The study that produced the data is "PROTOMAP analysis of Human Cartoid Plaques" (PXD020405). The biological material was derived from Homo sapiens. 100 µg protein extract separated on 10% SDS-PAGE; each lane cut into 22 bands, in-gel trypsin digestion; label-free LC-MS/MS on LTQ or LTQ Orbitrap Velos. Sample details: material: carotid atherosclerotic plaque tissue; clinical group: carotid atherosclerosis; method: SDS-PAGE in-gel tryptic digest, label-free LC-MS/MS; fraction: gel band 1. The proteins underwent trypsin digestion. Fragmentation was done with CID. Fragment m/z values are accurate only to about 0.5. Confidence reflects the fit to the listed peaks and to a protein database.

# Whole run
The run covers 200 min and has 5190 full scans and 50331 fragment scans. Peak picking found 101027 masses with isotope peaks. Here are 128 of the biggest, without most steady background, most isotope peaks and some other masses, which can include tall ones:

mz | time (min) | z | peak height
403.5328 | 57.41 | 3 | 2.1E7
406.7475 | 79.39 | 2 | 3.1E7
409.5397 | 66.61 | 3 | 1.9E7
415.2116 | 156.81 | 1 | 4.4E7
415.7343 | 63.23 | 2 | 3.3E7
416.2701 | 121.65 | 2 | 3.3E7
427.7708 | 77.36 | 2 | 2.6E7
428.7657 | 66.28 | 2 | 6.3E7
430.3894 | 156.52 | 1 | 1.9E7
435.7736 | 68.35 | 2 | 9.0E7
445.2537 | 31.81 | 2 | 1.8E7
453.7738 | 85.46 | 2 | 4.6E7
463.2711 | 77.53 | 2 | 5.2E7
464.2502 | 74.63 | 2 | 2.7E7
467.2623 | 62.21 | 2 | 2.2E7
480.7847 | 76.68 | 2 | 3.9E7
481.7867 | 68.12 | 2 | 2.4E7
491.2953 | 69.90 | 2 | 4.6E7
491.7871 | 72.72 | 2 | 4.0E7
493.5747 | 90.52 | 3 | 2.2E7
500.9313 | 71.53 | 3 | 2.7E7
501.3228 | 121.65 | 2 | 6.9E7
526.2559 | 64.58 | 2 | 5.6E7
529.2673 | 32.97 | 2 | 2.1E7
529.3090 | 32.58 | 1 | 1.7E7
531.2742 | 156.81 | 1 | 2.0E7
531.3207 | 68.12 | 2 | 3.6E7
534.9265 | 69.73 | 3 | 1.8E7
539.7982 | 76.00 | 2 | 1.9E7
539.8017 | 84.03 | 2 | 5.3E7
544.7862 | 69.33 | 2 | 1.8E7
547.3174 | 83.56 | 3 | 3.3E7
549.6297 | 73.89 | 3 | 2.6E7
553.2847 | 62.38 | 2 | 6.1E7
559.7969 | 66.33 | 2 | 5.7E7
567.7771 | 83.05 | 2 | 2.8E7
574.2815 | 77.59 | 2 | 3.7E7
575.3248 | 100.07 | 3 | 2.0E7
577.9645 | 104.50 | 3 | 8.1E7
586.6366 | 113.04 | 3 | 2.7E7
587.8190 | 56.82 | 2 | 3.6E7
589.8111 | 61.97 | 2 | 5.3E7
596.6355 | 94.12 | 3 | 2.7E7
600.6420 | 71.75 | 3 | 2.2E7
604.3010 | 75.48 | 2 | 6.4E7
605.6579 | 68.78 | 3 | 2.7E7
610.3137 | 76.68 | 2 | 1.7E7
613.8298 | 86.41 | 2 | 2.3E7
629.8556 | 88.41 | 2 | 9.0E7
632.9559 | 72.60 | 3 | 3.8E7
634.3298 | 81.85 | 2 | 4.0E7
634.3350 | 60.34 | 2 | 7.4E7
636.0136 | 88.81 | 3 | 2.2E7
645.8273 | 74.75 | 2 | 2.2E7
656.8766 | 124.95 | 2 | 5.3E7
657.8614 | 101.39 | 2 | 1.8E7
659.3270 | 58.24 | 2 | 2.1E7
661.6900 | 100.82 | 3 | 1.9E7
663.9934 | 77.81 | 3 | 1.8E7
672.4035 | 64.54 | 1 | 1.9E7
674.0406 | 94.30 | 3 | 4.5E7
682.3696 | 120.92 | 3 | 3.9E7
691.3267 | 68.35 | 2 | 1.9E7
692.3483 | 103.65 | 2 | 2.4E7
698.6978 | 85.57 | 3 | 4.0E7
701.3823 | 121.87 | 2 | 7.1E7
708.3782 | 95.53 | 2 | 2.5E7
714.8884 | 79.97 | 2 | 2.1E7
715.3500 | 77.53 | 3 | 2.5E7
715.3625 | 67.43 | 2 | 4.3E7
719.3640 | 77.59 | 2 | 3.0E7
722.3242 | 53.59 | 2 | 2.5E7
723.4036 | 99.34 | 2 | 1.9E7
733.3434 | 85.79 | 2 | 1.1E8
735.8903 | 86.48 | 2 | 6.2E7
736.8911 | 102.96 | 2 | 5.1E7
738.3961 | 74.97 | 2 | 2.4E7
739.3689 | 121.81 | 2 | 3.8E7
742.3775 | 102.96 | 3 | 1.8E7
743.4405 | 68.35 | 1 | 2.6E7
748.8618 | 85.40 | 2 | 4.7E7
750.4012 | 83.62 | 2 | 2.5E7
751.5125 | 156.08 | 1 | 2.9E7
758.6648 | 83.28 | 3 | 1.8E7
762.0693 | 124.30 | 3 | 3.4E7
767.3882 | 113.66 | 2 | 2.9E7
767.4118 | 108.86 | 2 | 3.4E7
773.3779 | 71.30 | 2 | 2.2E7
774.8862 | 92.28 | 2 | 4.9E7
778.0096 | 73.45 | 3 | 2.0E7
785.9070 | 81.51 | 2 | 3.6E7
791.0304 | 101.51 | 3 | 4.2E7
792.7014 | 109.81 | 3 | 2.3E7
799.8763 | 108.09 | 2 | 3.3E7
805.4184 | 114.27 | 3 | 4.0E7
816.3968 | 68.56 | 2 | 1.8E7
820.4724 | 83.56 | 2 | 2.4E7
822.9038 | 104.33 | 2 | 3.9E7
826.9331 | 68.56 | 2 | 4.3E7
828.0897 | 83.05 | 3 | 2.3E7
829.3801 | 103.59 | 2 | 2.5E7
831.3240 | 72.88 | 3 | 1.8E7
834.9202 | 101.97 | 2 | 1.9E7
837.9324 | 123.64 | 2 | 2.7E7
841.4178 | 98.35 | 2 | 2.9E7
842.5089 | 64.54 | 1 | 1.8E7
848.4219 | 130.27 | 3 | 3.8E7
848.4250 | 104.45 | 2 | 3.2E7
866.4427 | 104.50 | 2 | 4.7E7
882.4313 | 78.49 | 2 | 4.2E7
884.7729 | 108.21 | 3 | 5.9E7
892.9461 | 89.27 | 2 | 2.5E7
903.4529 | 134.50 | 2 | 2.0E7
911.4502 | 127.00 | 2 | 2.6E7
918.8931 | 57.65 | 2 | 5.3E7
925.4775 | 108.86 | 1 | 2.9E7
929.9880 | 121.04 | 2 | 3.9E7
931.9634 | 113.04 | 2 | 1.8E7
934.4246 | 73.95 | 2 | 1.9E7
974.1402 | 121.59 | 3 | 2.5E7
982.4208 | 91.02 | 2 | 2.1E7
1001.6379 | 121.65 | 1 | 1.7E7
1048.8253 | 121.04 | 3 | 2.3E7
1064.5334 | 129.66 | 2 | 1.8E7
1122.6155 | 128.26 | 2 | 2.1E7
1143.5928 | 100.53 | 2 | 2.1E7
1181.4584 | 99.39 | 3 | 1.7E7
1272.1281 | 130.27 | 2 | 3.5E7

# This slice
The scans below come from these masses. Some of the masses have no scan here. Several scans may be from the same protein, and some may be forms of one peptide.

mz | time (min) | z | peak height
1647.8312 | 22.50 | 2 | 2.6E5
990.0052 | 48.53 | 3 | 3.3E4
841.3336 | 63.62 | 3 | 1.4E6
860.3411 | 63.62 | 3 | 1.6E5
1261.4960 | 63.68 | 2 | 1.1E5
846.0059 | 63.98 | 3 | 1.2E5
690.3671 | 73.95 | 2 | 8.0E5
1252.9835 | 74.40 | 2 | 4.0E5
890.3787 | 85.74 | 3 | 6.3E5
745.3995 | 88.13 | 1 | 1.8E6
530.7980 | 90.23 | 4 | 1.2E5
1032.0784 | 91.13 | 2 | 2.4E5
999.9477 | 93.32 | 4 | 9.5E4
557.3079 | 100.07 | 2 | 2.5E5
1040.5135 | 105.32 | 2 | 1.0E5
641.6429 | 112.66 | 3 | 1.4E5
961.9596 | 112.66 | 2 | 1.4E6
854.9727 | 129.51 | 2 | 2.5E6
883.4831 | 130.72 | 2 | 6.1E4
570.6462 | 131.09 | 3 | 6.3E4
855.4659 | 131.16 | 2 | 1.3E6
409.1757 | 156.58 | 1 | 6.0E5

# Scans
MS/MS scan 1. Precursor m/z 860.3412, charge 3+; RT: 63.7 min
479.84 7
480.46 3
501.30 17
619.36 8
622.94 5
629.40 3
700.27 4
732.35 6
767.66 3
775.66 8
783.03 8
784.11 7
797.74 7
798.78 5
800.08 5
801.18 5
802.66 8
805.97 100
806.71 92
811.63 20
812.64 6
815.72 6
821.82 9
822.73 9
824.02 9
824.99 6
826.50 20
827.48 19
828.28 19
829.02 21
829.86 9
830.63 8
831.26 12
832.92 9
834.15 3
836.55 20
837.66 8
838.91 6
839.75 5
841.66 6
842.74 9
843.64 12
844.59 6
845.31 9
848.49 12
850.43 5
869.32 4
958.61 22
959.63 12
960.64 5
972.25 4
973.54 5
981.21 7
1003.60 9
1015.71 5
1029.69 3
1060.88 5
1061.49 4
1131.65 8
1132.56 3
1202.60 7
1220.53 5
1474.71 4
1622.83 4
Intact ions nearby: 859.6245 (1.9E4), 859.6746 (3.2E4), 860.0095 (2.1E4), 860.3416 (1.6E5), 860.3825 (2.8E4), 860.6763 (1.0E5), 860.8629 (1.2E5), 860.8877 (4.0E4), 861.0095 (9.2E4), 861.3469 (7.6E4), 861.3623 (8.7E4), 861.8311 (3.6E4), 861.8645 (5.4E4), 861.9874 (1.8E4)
Proposed peptide: C[Carbamidomethyl]DGERDC[Carbamidomethyl]PDGSD[Carbamidomethyl]EAPEIC[Carbamidomethyl]PQSK - 0.10; else C[Carbamidomethyl]DGERDC[Carbamidomethyl]PDGSDE[Carbamidomethyl]APEIC[Carbamidomethyl]PQSK - 0.10; else C[Carbamidomethyl]DGERDC[Carbamidomethyl]PD[Carbamidomethyl]GSDEAPEIC[Carbamidomethyl]PQSK - 0.05; else [Carbamidomethyl]-C[Carbamidomethyl]DGERDC[Carbamidomethyl]PDGSDEAPEIC[Carbamidomethyl]PQSK - 0.05
The peaks do not settle the modification site.
From: Prolow-density lipoprotein receptor-related protein 1 (LRP1, Q07954), if the peptide is right
Peak annotations, assuming the first: y5 at 619.36, y6 at 732.35, y8 at 958.61, y8++ at 479.84, y9 at 1029.69, y13 at 1474.71, b14++ at 811.63, b18++ at 1060.88, b14-H2O++ or b14-NH3++ at 802.66, y15++ or y7-H2O at 843.64, y8 iso1 at 959.63

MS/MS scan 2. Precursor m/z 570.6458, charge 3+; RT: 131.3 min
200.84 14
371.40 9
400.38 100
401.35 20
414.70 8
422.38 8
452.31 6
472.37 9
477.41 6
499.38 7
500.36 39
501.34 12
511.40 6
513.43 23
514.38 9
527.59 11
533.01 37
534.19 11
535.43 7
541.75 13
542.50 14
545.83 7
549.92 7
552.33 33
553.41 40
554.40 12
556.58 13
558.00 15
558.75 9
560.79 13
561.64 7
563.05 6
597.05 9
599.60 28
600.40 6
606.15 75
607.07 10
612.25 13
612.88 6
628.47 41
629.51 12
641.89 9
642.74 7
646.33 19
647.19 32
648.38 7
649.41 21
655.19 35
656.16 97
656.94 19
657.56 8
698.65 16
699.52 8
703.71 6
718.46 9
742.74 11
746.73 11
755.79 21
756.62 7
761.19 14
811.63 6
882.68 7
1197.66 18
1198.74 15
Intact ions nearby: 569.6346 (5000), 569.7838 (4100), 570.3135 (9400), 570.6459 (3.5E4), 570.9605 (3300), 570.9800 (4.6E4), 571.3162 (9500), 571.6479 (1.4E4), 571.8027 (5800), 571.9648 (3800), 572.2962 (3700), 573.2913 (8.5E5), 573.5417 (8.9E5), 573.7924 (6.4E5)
Proposed peptide: TVLWPN[Deamidated]GLSLDIPAGR - 0.90
From: Prolow-density lipoprotein receptor-related protein 1 (LRP1, Q07954)
Peak annotations: y4 at 400.38, y4++ at 200.84, y5 at 513.43, y6 at 628.47, y7++ at 371.40, y8++ at 414.70, y12++ at 606.15, y14++ at 755.79, b4 at 500.36, b8 at 882.68, b10++ at 541.75, b11 at 1197.66, b11++ at 599.60, b12++ at 656.16, y12-H2O++ at 597.05, b10-H2O++ at 533.01, b12-H2O++ at 647.19, a4 at 472.37, y4 iso1 at 401.35, b4 iso1 at 501.34, y5 iso1 at 514.38, y6 iso1 at 629.51, b11 iso1 at 1198.74

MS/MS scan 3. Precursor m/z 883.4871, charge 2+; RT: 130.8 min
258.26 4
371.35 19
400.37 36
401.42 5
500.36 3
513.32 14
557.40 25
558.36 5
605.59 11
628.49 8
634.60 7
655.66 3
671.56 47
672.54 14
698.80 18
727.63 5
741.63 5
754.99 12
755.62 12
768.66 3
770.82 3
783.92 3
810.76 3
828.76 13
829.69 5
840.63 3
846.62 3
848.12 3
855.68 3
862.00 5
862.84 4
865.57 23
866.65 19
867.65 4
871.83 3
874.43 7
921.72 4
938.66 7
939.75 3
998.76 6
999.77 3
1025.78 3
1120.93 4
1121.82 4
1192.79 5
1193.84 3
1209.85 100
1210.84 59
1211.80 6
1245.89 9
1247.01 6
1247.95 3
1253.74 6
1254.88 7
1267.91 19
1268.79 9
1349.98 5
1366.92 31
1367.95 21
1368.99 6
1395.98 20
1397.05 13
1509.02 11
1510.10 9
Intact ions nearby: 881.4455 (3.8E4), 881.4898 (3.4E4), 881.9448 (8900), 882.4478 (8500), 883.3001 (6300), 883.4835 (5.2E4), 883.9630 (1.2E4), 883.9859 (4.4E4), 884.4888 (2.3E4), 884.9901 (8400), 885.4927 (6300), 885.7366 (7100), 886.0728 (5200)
Relative to scan 2, this peptide measures about 56.04 Da heavier. Shared peaks include scan 2's y4, y5 and y6. Moved by the same mass: scan 2's b8 to 938.66, b11 to 1253.74.
Proposed peptide: [Carbamidomethyl]-TVLWPNGLSLDIPAGR - 0.70
From: Prolow-density lipoprotein receptor-related protein 1 (LRP1, Q07954), if the peptide is right
Peak annotations: y4 at 400.37, y5 at 513.32, y6 at 628.49, y7 at 741.63, y8 at 828.76, y10 at 998.76, y12 at 1209.85, y12++ at 605.59, y13 at 1395.98, y13++ at 698.80, y14 at 1509.02, y14++ at 754.99, b2 at 258.26, b3 at 371.35, b4 at 557.40, b6 at 768.66, b8 at 938.66, b9 at 1025.78, b11 at 1253.74, b12 at 1366.92, y12-NH3 at 1192.79, b8-NH3 at 921.72, b12-NH3 at 1349.98, y4 iso1 at 401.42, b4 iso1 at 558.36, y8 iso1 at 829.69, b8 iso1 at 939.75, y10 iso1 at 999.77, y12-NH3 iso1 at 1193.84, y12 iso1 at 1210.84, b12 iso1 at 1367.95, y13 iso1 at 1397.05, y14 iso1 at 1510.10

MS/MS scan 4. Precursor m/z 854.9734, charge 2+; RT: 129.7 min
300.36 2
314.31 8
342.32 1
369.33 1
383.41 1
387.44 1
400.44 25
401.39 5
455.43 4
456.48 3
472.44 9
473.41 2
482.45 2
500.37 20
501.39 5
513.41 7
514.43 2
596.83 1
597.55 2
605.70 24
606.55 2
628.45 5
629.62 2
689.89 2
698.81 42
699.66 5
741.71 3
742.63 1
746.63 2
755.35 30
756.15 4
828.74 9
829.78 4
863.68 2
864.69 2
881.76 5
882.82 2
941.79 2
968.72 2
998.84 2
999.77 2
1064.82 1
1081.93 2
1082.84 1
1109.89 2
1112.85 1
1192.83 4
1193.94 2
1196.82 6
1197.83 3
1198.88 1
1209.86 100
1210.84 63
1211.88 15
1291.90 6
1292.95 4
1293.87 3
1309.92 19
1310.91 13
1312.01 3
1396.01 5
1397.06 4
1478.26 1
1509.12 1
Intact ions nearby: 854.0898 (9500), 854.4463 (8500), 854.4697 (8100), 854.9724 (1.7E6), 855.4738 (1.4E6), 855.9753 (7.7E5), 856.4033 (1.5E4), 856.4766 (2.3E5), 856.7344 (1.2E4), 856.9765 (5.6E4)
Compared with scan 2, the neutral mass is about 0.98 Da lighter. Shared peaks include scan 2's b4, y4, y5, y6, y12++ and y14++.
Proposed peptide: TVLWPNGLSLDIPAGR - 0.99
From: Prolow-density lipoprotein receptor-related protein 1 (LRP1, Q07954)
Peak annotations: y4 at 400.44, y5 at 513.41, y6 at 628.45, y7 at 741.71, y8 at 828.74, y10 at 998.84, y12 at 1209.86, y12++ at 605.70, y13 at 1396.01, y13++ at 698.81, y14++ at 755.35, b3 at 314.31, b4 at 500.37, b5 at 597.55, b8 at 881.76, b9 at 968.72, b11 at 1196.82, b12 at 1309.92, y12-NH3 at 1192.83, b12-H2O at 1291.90, a4 at 472.44, y4 iso1 at 401.39, b4 iso1 at 501.39, y5 iso1 at 514.43, y6 iso1 at 629.62, y7 iso1 at 742.63, y8 iso1 at 829.78, b8 iso1 at 882.82, y10 iso1 at 999.77, y12-NH3 iso1 at 1193.94, b11 iso1 at 1197.83, y12 iso1 at 1210.84, b12 iso1 at 1310.91, y13 iso1 at 1397.06

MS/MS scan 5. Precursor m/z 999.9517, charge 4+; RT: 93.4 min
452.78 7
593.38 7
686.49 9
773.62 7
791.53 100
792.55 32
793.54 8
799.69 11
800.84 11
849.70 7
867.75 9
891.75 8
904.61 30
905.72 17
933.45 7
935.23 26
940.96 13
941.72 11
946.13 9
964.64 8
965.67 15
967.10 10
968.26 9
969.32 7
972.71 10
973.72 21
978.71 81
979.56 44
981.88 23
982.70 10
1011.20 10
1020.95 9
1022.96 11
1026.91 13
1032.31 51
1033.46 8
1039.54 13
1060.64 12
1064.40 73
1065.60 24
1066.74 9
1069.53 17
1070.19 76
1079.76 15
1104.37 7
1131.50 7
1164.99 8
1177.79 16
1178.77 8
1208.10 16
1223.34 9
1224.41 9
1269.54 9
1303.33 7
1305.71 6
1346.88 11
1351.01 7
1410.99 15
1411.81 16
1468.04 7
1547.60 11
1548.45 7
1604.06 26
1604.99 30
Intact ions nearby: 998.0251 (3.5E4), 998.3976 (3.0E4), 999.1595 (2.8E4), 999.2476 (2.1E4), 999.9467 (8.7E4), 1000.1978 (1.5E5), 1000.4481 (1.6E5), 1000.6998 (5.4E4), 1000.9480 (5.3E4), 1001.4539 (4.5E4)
Proposed peptide: VYDESIQLDHKGTNPC[Carbamidomethyl]SVNN[Deamidated]GDC[Carbamidomethyl]SQLC[Carbamidomethyl]LPTSETTR - 0.50; else VYDESIQLDHKGTNPC[Carbamidomethyl]SVNNGDC[Carbamidomethyl]SQLC[Carbamidomethyl]LPTSETTR at M+1 - 0.25; else VYDESIQLDHKGTNPC[Carbamidomethyl]SVN[Deamidated]NGDC[Carbamidomethyl]SQLC[Carbamidomethyl]LPTSETTR - 0.15; else VYDESIQLDHKGTN[Deamidated]PC[Carbamidomethyl]SVNNGDC[Carbamidomethyl]SQLC[Carbamidomethyl]LPTSETTR - 0.05
From: Prolow-density lipoprotein receptor-related protein 1 (LRP1, Q07954)
Peak annotations, assuming the first: y5 at 593.38, y7 at 791.53, y8 at 904.61, y8++ at 452.78, y9 at 1064.40, y10 at 1177.79, y11 at 1305.71, y18++ at 1026.91, y25+++ at 933.45, y26++ at 1468.04, b15++ at 849.70, b18++ at 1022.96, b19++ at 1079.76, b22++ at 1223.34, b23++ at 1303.33, b24++ at 1346.88, b25++ at 1410.99, b25+++ at 940.96, b26+++ at 978.71, b27++ at 1547.60, b28++ at 1604.06, y7-H2O at 773.62, y7 iso1 at 792.55, y8 iso1 at 905.72, y10 iso1 at 1178.77

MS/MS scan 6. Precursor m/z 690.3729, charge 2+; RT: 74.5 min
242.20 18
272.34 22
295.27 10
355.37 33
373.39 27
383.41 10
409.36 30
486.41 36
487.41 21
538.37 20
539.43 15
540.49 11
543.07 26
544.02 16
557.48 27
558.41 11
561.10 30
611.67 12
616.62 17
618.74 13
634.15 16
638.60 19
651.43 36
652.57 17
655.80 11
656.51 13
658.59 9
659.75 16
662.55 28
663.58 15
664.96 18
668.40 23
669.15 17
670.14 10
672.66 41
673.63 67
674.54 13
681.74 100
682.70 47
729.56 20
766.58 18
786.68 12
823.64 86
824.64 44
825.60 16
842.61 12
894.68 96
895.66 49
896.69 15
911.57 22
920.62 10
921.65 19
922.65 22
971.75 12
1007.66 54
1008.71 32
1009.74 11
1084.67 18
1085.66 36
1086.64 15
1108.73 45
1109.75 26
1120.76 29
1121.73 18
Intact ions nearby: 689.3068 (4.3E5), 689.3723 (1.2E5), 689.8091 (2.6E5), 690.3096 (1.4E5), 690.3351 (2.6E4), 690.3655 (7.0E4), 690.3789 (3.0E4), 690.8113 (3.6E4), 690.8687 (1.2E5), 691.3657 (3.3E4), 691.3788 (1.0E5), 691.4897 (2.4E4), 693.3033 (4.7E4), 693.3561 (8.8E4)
Proposed peptide: [Carbamidomethyl]-TTLLAGDIEHPR - 0.80
From: Prolow-density lipoprotein receptor-related protein 1 (LRP1, Q07954), if the peptide is right
Peak annotations: y2 at 272.34, y3 at 409.36, y4 at 538.37, y5 at 651.43, y6 at 766.58, y7 at 823.64, y8 at 894.68, y9 at 1007.66, y10 at 1120.76, y10++ at 561.10, y11++ at 611.67, b3 at 373.39, b4 at 486.41, b5 at 557.48, b7 at 729.56, b8 at 842.61, b9 at 971.75, b10 at 1108.73, b2-H2O at 242.20, b3-H2O at 355.37, p-H2O++ at 681.74, b5 iso1 at 558.41, y5 iso1 at 652.57, y7 iso1 at 824.64, y8 iso1 at 895.66, y9 iso1 at 1008.71, b10 iso1 at 1109.75, y10 iso1 at 1121.73

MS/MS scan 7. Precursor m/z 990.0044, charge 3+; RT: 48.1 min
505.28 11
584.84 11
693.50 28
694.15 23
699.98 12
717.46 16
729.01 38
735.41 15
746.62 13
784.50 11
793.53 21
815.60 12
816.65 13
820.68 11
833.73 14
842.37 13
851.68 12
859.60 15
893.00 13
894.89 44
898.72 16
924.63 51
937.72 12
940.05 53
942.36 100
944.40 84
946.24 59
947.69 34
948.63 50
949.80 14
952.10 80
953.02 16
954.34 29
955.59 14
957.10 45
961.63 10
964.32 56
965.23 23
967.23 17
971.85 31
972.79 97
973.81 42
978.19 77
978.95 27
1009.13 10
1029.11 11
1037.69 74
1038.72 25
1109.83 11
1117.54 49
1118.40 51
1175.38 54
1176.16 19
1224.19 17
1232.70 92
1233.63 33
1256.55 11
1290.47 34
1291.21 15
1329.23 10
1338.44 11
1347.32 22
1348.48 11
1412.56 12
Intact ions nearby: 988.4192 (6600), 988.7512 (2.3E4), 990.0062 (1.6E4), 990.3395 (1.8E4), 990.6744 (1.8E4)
Proposed peptide: C[Carbamidomethyl]DNDNDC[Carbamidomethyl]GDN[Deamidated]SDEAGC[Carbamidomethyl]SHSC[Carbamidomethyl]SSTQFK - 0.30; else C[Carbamidomethyl]DNDN[Deamidated]DC[Carbamidomethyl]GDNSDEAGC[Carbamidomethyl]SHSC[Carbamidomethyl]SSTQFK - 0.20; else C[Carbamidomethyl]DN[Deamidated]DNDC[Carbamidomethyl]GDNSDEAGC[Carbamidomethyl]SHSC[Carbamidomethyl]SSTQFK - 0.05
The peaks do not settle the modification site.
From: Prolow-density lipoprotein receptor-related protein 1 (LRP1, Q07954), if the peptide is right
Peak annotations, assuming the first: y8 at 944.40, y10++ at 584.84, y12++ at 693.50, y13++ at 729.01, y14++ at 793.53, y17++ at 952.10, y19++ at 1037.69, y20++ at 1118.40, y21++ at 1175.38, y22++ at 1232.70, y24++ at 1347.32, b15++ at 820.68, b4 or y4-H2O at 505.28

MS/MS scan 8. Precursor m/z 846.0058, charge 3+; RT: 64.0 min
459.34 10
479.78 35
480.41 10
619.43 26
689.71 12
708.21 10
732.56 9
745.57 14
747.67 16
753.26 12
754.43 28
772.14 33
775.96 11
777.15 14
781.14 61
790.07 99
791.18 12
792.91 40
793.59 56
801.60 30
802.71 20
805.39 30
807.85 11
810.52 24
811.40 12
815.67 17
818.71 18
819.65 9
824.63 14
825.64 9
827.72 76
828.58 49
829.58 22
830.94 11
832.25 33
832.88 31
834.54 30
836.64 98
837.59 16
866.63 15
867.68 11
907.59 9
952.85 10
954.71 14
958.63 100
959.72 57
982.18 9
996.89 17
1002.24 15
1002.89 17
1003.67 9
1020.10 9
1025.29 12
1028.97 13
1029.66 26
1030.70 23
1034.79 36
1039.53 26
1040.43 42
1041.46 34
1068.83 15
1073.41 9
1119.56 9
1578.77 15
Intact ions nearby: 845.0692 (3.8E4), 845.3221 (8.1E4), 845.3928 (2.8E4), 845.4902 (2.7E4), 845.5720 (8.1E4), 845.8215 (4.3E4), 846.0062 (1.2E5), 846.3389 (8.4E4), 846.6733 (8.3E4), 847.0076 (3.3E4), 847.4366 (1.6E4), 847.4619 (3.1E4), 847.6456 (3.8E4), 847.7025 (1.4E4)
Proposed peptide: no reliable match

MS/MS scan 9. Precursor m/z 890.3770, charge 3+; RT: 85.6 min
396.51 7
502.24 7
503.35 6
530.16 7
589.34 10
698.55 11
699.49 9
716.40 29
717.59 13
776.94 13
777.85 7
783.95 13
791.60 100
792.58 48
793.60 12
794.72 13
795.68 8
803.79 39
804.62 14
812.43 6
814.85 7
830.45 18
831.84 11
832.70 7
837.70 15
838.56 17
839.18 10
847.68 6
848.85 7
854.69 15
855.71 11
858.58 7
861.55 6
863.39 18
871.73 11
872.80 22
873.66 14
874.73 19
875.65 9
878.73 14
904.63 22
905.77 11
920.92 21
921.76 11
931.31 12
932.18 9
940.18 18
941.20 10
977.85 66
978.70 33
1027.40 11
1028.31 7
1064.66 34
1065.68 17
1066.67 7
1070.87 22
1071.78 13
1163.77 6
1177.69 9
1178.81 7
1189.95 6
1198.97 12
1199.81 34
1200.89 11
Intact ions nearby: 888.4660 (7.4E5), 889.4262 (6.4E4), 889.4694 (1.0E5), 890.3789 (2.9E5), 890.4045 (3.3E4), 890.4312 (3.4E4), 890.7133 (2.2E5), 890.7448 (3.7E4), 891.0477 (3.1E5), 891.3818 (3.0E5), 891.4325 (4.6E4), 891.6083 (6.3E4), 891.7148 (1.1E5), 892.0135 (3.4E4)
Proposed peptide: GTNPC[Carbamidomethyl]SVNN[Deamidated]GDC[Carbamidomethyl]SQLC[Carbamidomethyl]LPTSETTR - 0.80; else GTNPC[Carbamidomethyl]SVNNGDC[Carbamidomethyl]SQ[Deamidated]LC[Carbamidomethyl]LPTSETTR - 0.05
The peaks do not settle the modification site.
From: Prolow-density lipoprotein receptor-related protein 1 (LRP1, Q07954)
Peak annotations, assuming the first: y7 at 791.60, y7++ at 396.51, y8 at 904.63, y9 at 1064.66, y10 at 1177.69, y13++ at 776.94, y17++ at 977.85, y18++ at 1027.40, y19++ at 1070.87, b7 at 716.40, b8 at 830.45, b15++ at 803.79, b17++ at 940.18, b8-H2O at 812.43, a6 or y10++ at 589.34, b7 iso1 at 717.59, y7 iso1 at 792.58, y8 iso1 at 905.77, y9 iso1 at 1065.68, y10 iso1 at 1178.81

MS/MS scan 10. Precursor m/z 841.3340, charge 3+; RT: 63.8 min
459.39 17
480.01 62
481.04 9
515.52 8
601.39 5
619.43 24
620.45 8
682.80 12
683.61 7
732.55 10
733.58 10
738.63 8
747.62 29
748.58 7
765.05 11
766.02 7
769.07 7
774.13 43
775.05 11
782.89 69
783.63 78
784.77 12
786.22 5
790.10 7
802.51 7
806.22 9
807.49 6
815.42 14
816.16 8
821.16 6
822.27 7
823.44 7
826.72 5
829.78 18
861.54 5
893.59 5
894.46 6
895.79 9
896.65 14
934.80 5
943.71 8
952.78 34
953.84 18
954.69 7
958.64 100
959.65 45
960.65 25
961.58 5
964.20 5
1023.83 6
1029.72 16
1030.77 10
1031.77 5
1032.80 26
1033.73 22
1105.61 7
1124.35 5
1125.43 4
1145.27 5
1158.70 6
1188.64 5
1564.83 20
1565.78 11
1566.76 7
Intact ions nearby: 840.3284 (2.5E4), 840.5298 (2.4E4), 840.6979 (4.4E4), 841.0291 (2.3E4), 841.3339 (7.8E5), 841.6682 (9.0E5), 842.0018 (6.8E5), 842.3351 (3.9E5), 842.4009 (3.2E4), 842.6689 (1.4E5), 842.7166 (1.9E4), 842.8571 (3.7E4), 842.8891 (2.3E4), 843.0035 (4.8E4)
Proposed peptide: C[Carbamidomethyl]DGERDC[Carbamidomethyl]PDGSDEAPEIC[Carbamidomethyl]PQSK - 0.99
From: Prolow-density lipoprotein receptor-related protein 1 (LRP1, Q07954)
Peak annotations: y4 at 459.39, y5 at 619.43, y6 at 732.55, y7 at 861.54, y8 at 958.64, y8++ at 480.01, y9 at 1029.72, y9++ at 515.52, y10 at 1158.70, y15++ at 815.42, y20++ at 1124.35, b9 at 1105.61, b12++ at 682.80, b13++ at 747.62, b14++ at 782.89, b17++ at 952.78, b18++ at 1032.80, b20++ at 1145.27, b21++ at 1188.64, b14-H2O++ at 774.13, b17-H2O++ at 943.71, y16++ or b16++ at 895.79, y5 iso1 at 620.45, y8 iso1 at 959.65, y9 iso1 at 1030.77

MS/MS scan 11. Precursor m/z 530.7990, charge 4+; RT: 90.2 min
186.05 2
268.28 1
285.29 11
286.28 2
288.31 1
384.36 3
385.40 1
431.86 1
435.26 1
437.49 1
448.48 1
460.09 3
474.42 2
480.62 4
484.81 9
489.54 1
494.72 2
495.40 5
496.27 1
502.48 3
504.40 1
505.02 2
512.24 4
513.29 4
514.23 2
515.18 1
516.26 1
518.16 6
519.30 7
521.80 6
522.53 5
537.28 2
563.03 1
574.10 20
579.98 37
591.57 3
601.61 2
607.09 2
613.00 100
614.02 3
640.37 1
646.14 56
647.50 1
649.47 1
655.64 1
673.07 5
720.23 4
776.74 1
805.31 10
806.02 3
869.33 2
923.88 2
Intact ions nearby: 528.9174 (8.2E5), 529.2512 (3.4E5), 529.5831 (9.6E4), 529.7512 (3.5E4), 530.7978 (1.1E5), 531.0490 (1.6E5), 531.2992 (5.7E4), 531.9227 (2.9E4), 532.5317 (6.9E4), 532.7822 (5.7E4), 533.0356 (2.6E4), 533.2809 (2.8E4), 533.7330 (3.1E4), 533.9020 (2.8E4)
Proposed peptide: NAVVQGLE[Carbamidomethyl]QPHGLVVHPLR - 0.30; else NAVVQGLEQPH[Carbamidomethyl]GLVVHPLR - 0.20; else NAVVQGLEQPHGLVVH[Carbamidomethyl]PLR - 0.10
The peaks do not settle the modification site.
From: Prolow-density lipoprotein receptor-related protein 1 (LRP1, Q07954), if the peptide is right
Peak annotations, assuming the first: y4 at 522.53, y12++ at 720.23, y12+++ at 480.62, y13+++ at 518.16, y14++ at 805.31, y14+++ at 537.28, y15++ at 869.33, y15+++ at 579.98, y16+++ at 613.00, y17+++ at 646.14, b2 at 186.05, b3 at 285.29, b4 at 384.36, b5-NH3 at 495.40, b5-NH3 iso1 at 496.27

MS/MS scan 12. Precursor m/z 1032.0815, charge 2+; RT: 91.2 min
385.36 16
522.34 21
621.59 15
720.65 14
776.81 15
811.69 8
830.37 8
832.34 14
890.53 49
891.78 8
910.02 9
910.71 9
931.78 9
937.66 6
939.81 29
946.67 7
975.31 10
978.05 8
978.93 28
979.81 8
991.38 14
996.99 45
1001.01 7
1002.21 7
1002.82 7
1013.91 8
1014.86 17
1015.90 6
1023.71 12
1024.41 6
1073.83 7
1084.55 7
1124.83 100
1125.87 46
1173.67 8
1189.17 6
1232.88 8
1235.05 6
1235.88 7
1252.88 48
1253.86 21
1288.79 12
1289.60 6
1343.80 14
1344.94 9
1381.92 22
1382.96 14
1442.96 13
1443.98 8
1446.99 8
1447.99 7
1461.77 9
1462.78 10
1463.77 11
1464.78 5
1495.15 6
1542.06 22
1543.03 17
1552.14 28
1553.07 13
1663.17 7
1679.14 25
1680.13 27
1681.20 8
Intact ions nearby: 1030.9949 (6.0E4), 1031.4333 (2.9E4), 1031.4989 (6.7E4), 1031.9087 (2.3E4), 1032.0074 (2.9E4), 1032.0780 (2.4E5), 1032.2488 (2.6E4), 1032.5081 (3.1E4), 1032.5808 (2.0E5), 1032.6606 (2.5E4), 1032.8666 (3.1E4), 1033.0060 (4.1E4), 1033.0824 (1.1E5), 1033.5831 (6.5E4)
Proposed peptide: NAVVQGLEQPHGLVVHPLR - 0.99
From: Prolow-density lipoprotein receptor-related protein 1 (LRP1, Q07954)
Peak annotations: y3 at 385.36, y4 at 522.34, y5 at 621.59, y6 at 720.65, y10 at 1124.83, y11 at 1252.88, y12 at 1381.92, y13 at 1495.15, y14 at 1552.14, y14++ at 776.81, y18++ at 975.31, b8 at 811.69, b11 at 1173.67, b13 at 1343.80, b14 at 1442.96, b15 at 1542.06, b16 at 1679.14, y11-NH3 at 1235.88, y15-NH3 at 1663.17, b9 or y17++ at 939.81, y10 iso1 at 1125.87, y11 iso1 at 1253.86, b13 iso1 at 1344.94, y12 iso1 at 1382.96, b14 iso1 at 1443.98, b15 iso1 at 1543.03, y14 iso1 at 1553.07

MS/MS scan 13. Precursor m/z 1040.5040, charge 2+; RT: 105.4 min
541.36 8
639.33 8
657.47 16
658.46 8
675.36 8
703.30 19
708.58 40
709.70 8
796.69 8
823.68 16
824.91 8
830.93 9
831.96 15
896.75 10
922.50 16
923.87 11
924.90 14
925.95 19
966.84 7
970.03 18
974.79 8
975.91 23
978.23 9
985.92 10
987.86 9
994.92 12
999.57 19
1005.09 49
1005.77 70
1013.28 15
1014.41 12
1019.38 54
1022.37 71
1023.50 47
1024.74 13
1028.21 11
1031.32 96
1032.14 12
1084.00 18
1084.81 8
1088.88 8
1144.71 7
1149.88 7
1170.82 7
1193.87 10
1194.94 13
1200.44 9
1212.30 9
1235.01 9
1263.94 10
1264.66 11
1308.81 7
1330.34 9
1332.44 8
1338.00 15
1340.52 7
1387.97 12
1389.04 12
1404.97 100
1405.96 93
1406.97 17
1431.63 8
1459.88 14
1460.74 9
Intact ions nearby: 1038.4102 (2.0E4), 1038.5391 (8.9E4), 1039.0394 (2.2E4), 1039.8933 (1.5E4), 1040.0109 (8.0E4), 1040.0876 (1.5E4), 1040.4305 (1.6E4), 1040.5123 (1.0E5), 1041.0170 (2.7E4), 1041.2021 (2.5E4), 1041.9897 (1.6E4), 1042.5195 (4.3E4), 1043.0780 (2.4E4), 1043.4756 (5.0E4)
Proposed peptide: ETGSGGWPN[Deamidated]GLTVDYLEKR - 0.85
From: Prolow-density lipoprotein receptor-related protein 1 (LRP1, Q07954)
Peak annotations: y5 at 708.58, y6 at 823.68, y7 at 922.50, y10 at 1193.87, y11 at 1308.81, y13++ at 796.69, y17++ at 925.95, b7 at 675.36, y12-H2O at 1387.97, b7-H2O at 657.47, p-H2O++ at 1031.32, b7-H2O iso1 at 658.46, y5 iso1 at 709.70, y12-H2O iso1 at 1389.04

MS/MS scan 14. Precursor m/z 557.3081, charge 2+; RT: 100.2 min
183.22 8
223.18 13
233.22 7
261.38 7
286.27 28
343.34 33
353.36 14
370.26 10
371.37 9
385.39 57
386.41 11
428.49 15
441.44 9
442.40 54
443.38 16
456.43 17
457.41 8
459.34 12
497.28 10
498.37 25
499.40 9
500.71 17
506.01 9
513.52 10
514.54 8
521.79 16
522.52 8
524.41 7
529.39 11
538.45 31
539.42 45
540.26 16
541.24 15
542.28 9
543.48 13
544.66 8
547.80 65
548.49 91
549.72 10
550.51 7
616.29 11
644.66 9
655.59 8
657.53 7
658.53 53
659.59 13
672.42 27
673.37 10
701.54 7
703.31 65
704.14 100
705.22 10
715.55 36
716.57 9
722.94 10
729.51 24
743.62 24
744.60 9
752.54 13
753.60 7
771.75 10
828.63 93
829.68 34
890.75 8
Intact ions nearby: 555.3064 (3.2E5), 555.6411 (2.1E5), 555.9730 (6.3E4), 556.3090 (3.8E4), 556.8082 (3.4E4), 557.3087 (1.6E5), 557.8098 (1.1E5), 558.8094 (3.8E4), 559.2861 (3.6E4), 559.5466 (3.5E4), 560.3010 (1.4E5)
Proposed peptide: LD[Carbamidomethyl]GLC[Carbamidomethyl]IPLR - 0.75; else [Carbamidomethyl]-LDGLC[Carbamidomethyl]IPLR - 0.10
The peaks do not settle the modification site.
From: Prolow-density lipoprotein receptor-related protein 1 (LRP1, Q07954)
Peak annotations, assuming the first: y3 at 385.39, y4 at 498.37, y5 at 658.53, y7 at 828.63, b2 at 286.27, b3 at 343.34, b4 at 456.43, b5 at 616.29, b6 at 729.51, a6 at 701.54, p-H2O++ at 548.49, y4 iso1 at 499.40, y5 iso1 at 659.59, y7 iso1 at 829.68

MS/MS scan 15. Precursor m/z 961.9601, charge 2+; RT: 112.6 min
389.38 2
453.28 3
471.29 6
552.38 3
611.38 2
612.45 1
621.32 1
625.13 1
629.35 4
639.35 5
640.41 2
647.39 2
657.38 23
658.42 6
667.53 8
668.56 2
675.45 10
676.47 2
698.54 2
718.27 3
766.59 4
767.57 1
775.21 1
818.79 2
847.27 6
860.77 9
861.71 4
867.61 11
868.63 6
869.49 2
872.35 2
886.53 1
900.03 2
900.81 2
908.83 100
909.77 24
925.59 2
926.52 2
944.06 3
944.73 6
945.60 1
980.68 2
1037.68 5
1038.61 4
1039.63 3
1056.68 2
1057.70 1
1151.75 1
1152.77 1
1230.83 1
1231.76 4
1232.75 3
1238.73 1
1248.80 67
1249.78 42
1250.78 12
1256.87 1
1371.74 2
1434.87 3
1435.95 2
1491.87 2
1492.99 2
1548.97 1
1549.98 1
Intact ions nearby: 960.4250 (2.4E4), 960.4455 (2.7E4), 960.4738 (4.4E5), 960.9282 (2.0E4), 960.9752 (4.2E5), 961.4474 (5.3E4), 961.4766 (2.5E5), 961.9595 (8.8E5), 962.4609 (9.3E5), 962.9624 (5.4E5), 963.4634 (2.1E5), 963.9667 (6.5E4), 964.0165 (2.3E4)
Against scan 13, the neutral mass is about 157.09 Da lighter. Recurring here: scan 13's b7. Moved by the same mass, divided by the ion's charge: that scan's y13++ to 718.27 (y12++ here), y17++ to 847.27 (y16++ here).
Proposed peptide: ETGSGGWPNGLTVDYLEK - 0.99
From: Prolow-density lipoprotein receptor-related protein 1 (LRP1, Q07954)
Peak annotations: y3 at 389.38, y4 at 552.38, y5 at 667.53, y6 at 766.59, y7 at 867.61, y8 at 980.68, y9 at 1037.68, y11 at 1248.80, y12 at 1434.87, y12++ at 718.27, y13 at 1491.87, y16++ at 847.27, b7 at 675.45, b9 at 886.53, b14 at 1371.74, y11-NH3 at 1231.76, b6-H2O at 471.29, b7-H2O at 657.38, y5 iso1 at 668.56, b7 iso1 at 676.47, y6 iso1 at 767.57, y11-NH3 iso1 at 1232.75, y11 iso1 at 1249.78, y12 iso1 at 1435.95, y13 iso1 at 1492.99

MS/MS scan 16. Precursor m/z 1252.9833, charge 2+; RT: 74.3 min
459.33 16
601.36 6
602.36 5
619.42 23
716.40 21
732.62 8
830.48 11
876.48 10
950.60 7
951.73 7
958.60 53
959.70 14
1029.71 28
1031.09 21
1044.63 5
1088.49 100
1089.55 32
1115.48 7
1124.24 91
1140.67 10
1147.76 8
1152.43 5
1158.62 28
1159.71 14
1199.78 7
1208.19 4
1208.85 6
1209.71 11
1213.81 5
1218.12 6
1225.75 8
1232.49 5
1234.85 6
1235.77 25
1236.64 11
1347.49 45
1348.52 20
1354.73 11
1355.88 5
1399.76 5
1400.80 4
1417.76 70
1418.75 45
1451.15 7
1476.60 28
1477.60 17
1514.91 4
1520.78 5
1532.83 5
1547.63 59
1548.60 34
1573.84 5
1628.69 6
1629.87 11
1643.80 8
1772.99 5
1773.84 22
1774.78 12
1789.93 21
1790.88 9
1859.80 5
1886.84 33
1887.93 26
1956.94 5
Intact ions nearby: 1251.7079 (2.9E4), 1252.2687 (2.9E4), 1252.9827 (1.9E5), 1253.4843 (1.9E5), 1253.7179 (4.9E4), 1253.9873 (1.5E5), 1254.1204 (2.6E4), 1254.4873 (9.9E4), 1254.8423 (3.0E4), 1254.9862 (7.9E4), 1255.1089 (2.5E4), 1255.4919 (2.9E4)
Relative to scan 10, the neutral mass is about 17.03 Da lighter. Recurring here: scan 10's y4, y5, y6, y8, y9, y10 and y20++. Shifted by that mass: that scan's b9 to 1088.49.
Proposed peptide: C[Pyro-carbamidomethyl]DGERDC[Carbamidomethyl]PDGSDEAPEIC[Carbamidomethyl]PQSK - 0.70
From: Prolow-density lipoprotein receptor-related protein 1 (LRP1, Q07954), if the peptide is right
Peak annotations: y4 at 459.33, y5 at 619.42, y6 at 732.62, y8 at 958.60, y9 at 1029.71, y10 at 1158.62, y13 at 1417.76, y14 at 1532.83, y15 at 1629.87, y16 at 1789.93, y18++ at 1031.09, y20++ at 1124.24, b6 at 716.40, b7 at 876.48, b9 at 1088.49, b11 at 1232.49, b12 at 1347.49, b13 at 1476.60, b14 at 1547.63, b16 at 1773.84, b17 at 1886.84, y10-H2O at 1140.67, y13-H2O at 1399.76, y14-H2O at 1514.91, y16-NH3 at 1772.99, y8 iso1 at 959.70, b9 iso1 at 1089.55, y10 iso1 at 1159.71, b12 iso1 at 1348.52, y13 iso1 at 1418.75, b13 iso1 at 1477.60, b14 iso1 at 1548.60, b16 iso1 at 1774.78, y16 iso1 at 1790.88, b17 iso1 at 1887.93

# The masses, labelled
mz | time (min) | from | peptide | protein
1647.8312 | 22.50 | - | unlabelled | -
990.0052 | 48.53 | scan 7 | C[Carbamidomethyl]DNDNDC[Carbamidomethyl]GDN[Deamidated]SDEAGC[Carbamidomethyl]SHSC[Carbamidomethyl]SSTQFK (only a guess) | LRP1, if the peptide is right
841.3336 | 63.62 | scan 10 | C[Carbamidomethyl]DGERDC[Carbamidomethyl]PDGSDEAPEIC[Carbamidomethyl]PQSK | LRP1
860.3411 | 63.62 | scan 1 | C[Carbamidomethyl]DGERDC[Carbamidomethyl]PDGSD[Carbamidomethyl]EAPEIC[Carbamidomethyl]PQSK (only a guess) | LRP1, if the peptide is right
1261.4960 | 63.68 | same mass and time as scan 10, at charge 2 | C[Carbamidomethyl]DGERDC[Carbamidomethyl]PDGSDEAPEIC[Carbamidomethyl]PQSK | LRP1
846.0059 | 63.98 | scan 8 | unlabelled | -
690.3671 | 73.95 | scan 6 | [Carbamidomethyl]-TTLLAGDIEHPR (uncertain) | LRP1, if the peptide is right
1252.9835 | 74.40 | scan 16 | C[Pyro-carbamidomethyl]DGERDC[Carbamidomethyl]PDGSDEAPEIC[Carbamidomethyl]PQSK (uncertain) | LRP1, if the peptide is right
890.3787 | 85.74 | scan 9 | GTNPC[Carbamidomethyl]SVNN[Deamidated]GDC[Carbamidomethyl]SQLC[Carbamidomethyl]LPTSETTR (site uncertain) | LRP1
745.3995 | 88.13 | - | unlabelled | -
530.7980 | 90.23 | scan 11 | NAVVQGLE[Carbamidomethyl]QPHGLVVHPLR (only a guess) | LRP1, if the peptide is right
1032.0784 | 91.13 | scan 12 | NAVVQGLEQPHGLVVHPLR | LRP1
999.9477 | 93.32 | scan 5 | VYDESIQLDHKGTNPC[Carbamidomethyl]SVNN[Deamidated]GDC[Carbamidomethyl]SQLC[Carbamidomethyl]LPTSETTR (modification uncertain) | LRP1
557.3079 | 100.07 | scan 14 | LD[Carbamidomethyl]GLC[Carbamidomethyl]IPLR (site uncertain) | LRP1
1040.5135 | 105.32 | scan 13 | ETGSGGWPN[Deamidated]GLTVDYLEKR | LRP1
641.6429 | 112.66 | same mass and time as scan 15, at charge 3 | ETGSGGWPNGLTVDYLEK | LRP1
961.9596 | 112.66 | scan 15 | ETGSGGWPNGLTVDYLEK | LRP1
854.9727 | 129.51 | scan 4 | TVLWPNGLSLDIPAGR | LRP1
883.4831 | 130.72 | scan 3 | [Carbamidomethyl]-TVLWPNGLSLDIPAGR (uncertain) | LRP1, if the peptide is right
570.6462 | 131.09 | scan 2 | TVLWPN[Deamidated]GLSLDIPAGR | LRP1
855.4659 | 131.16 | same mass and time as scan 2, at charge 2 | TVLWPN[Deamidated]GLSLDIPAGR | LRP1
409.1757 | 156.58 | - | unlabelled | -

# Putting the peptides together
- Scans 2, 4, 5, 9, 10, 12, 13, 14 and 15: 8 peptides of Prolow-density lipoprotein receptor-related protein 1 (LRP1, Q07954). These scans cover residues 47-68, 697-712, 1071-1079, 1429-1447, 1695-1713 and 1835-1869 of its 4544 residues. Scans 1, 3, 6, 7, 11 and 16 may belong here too.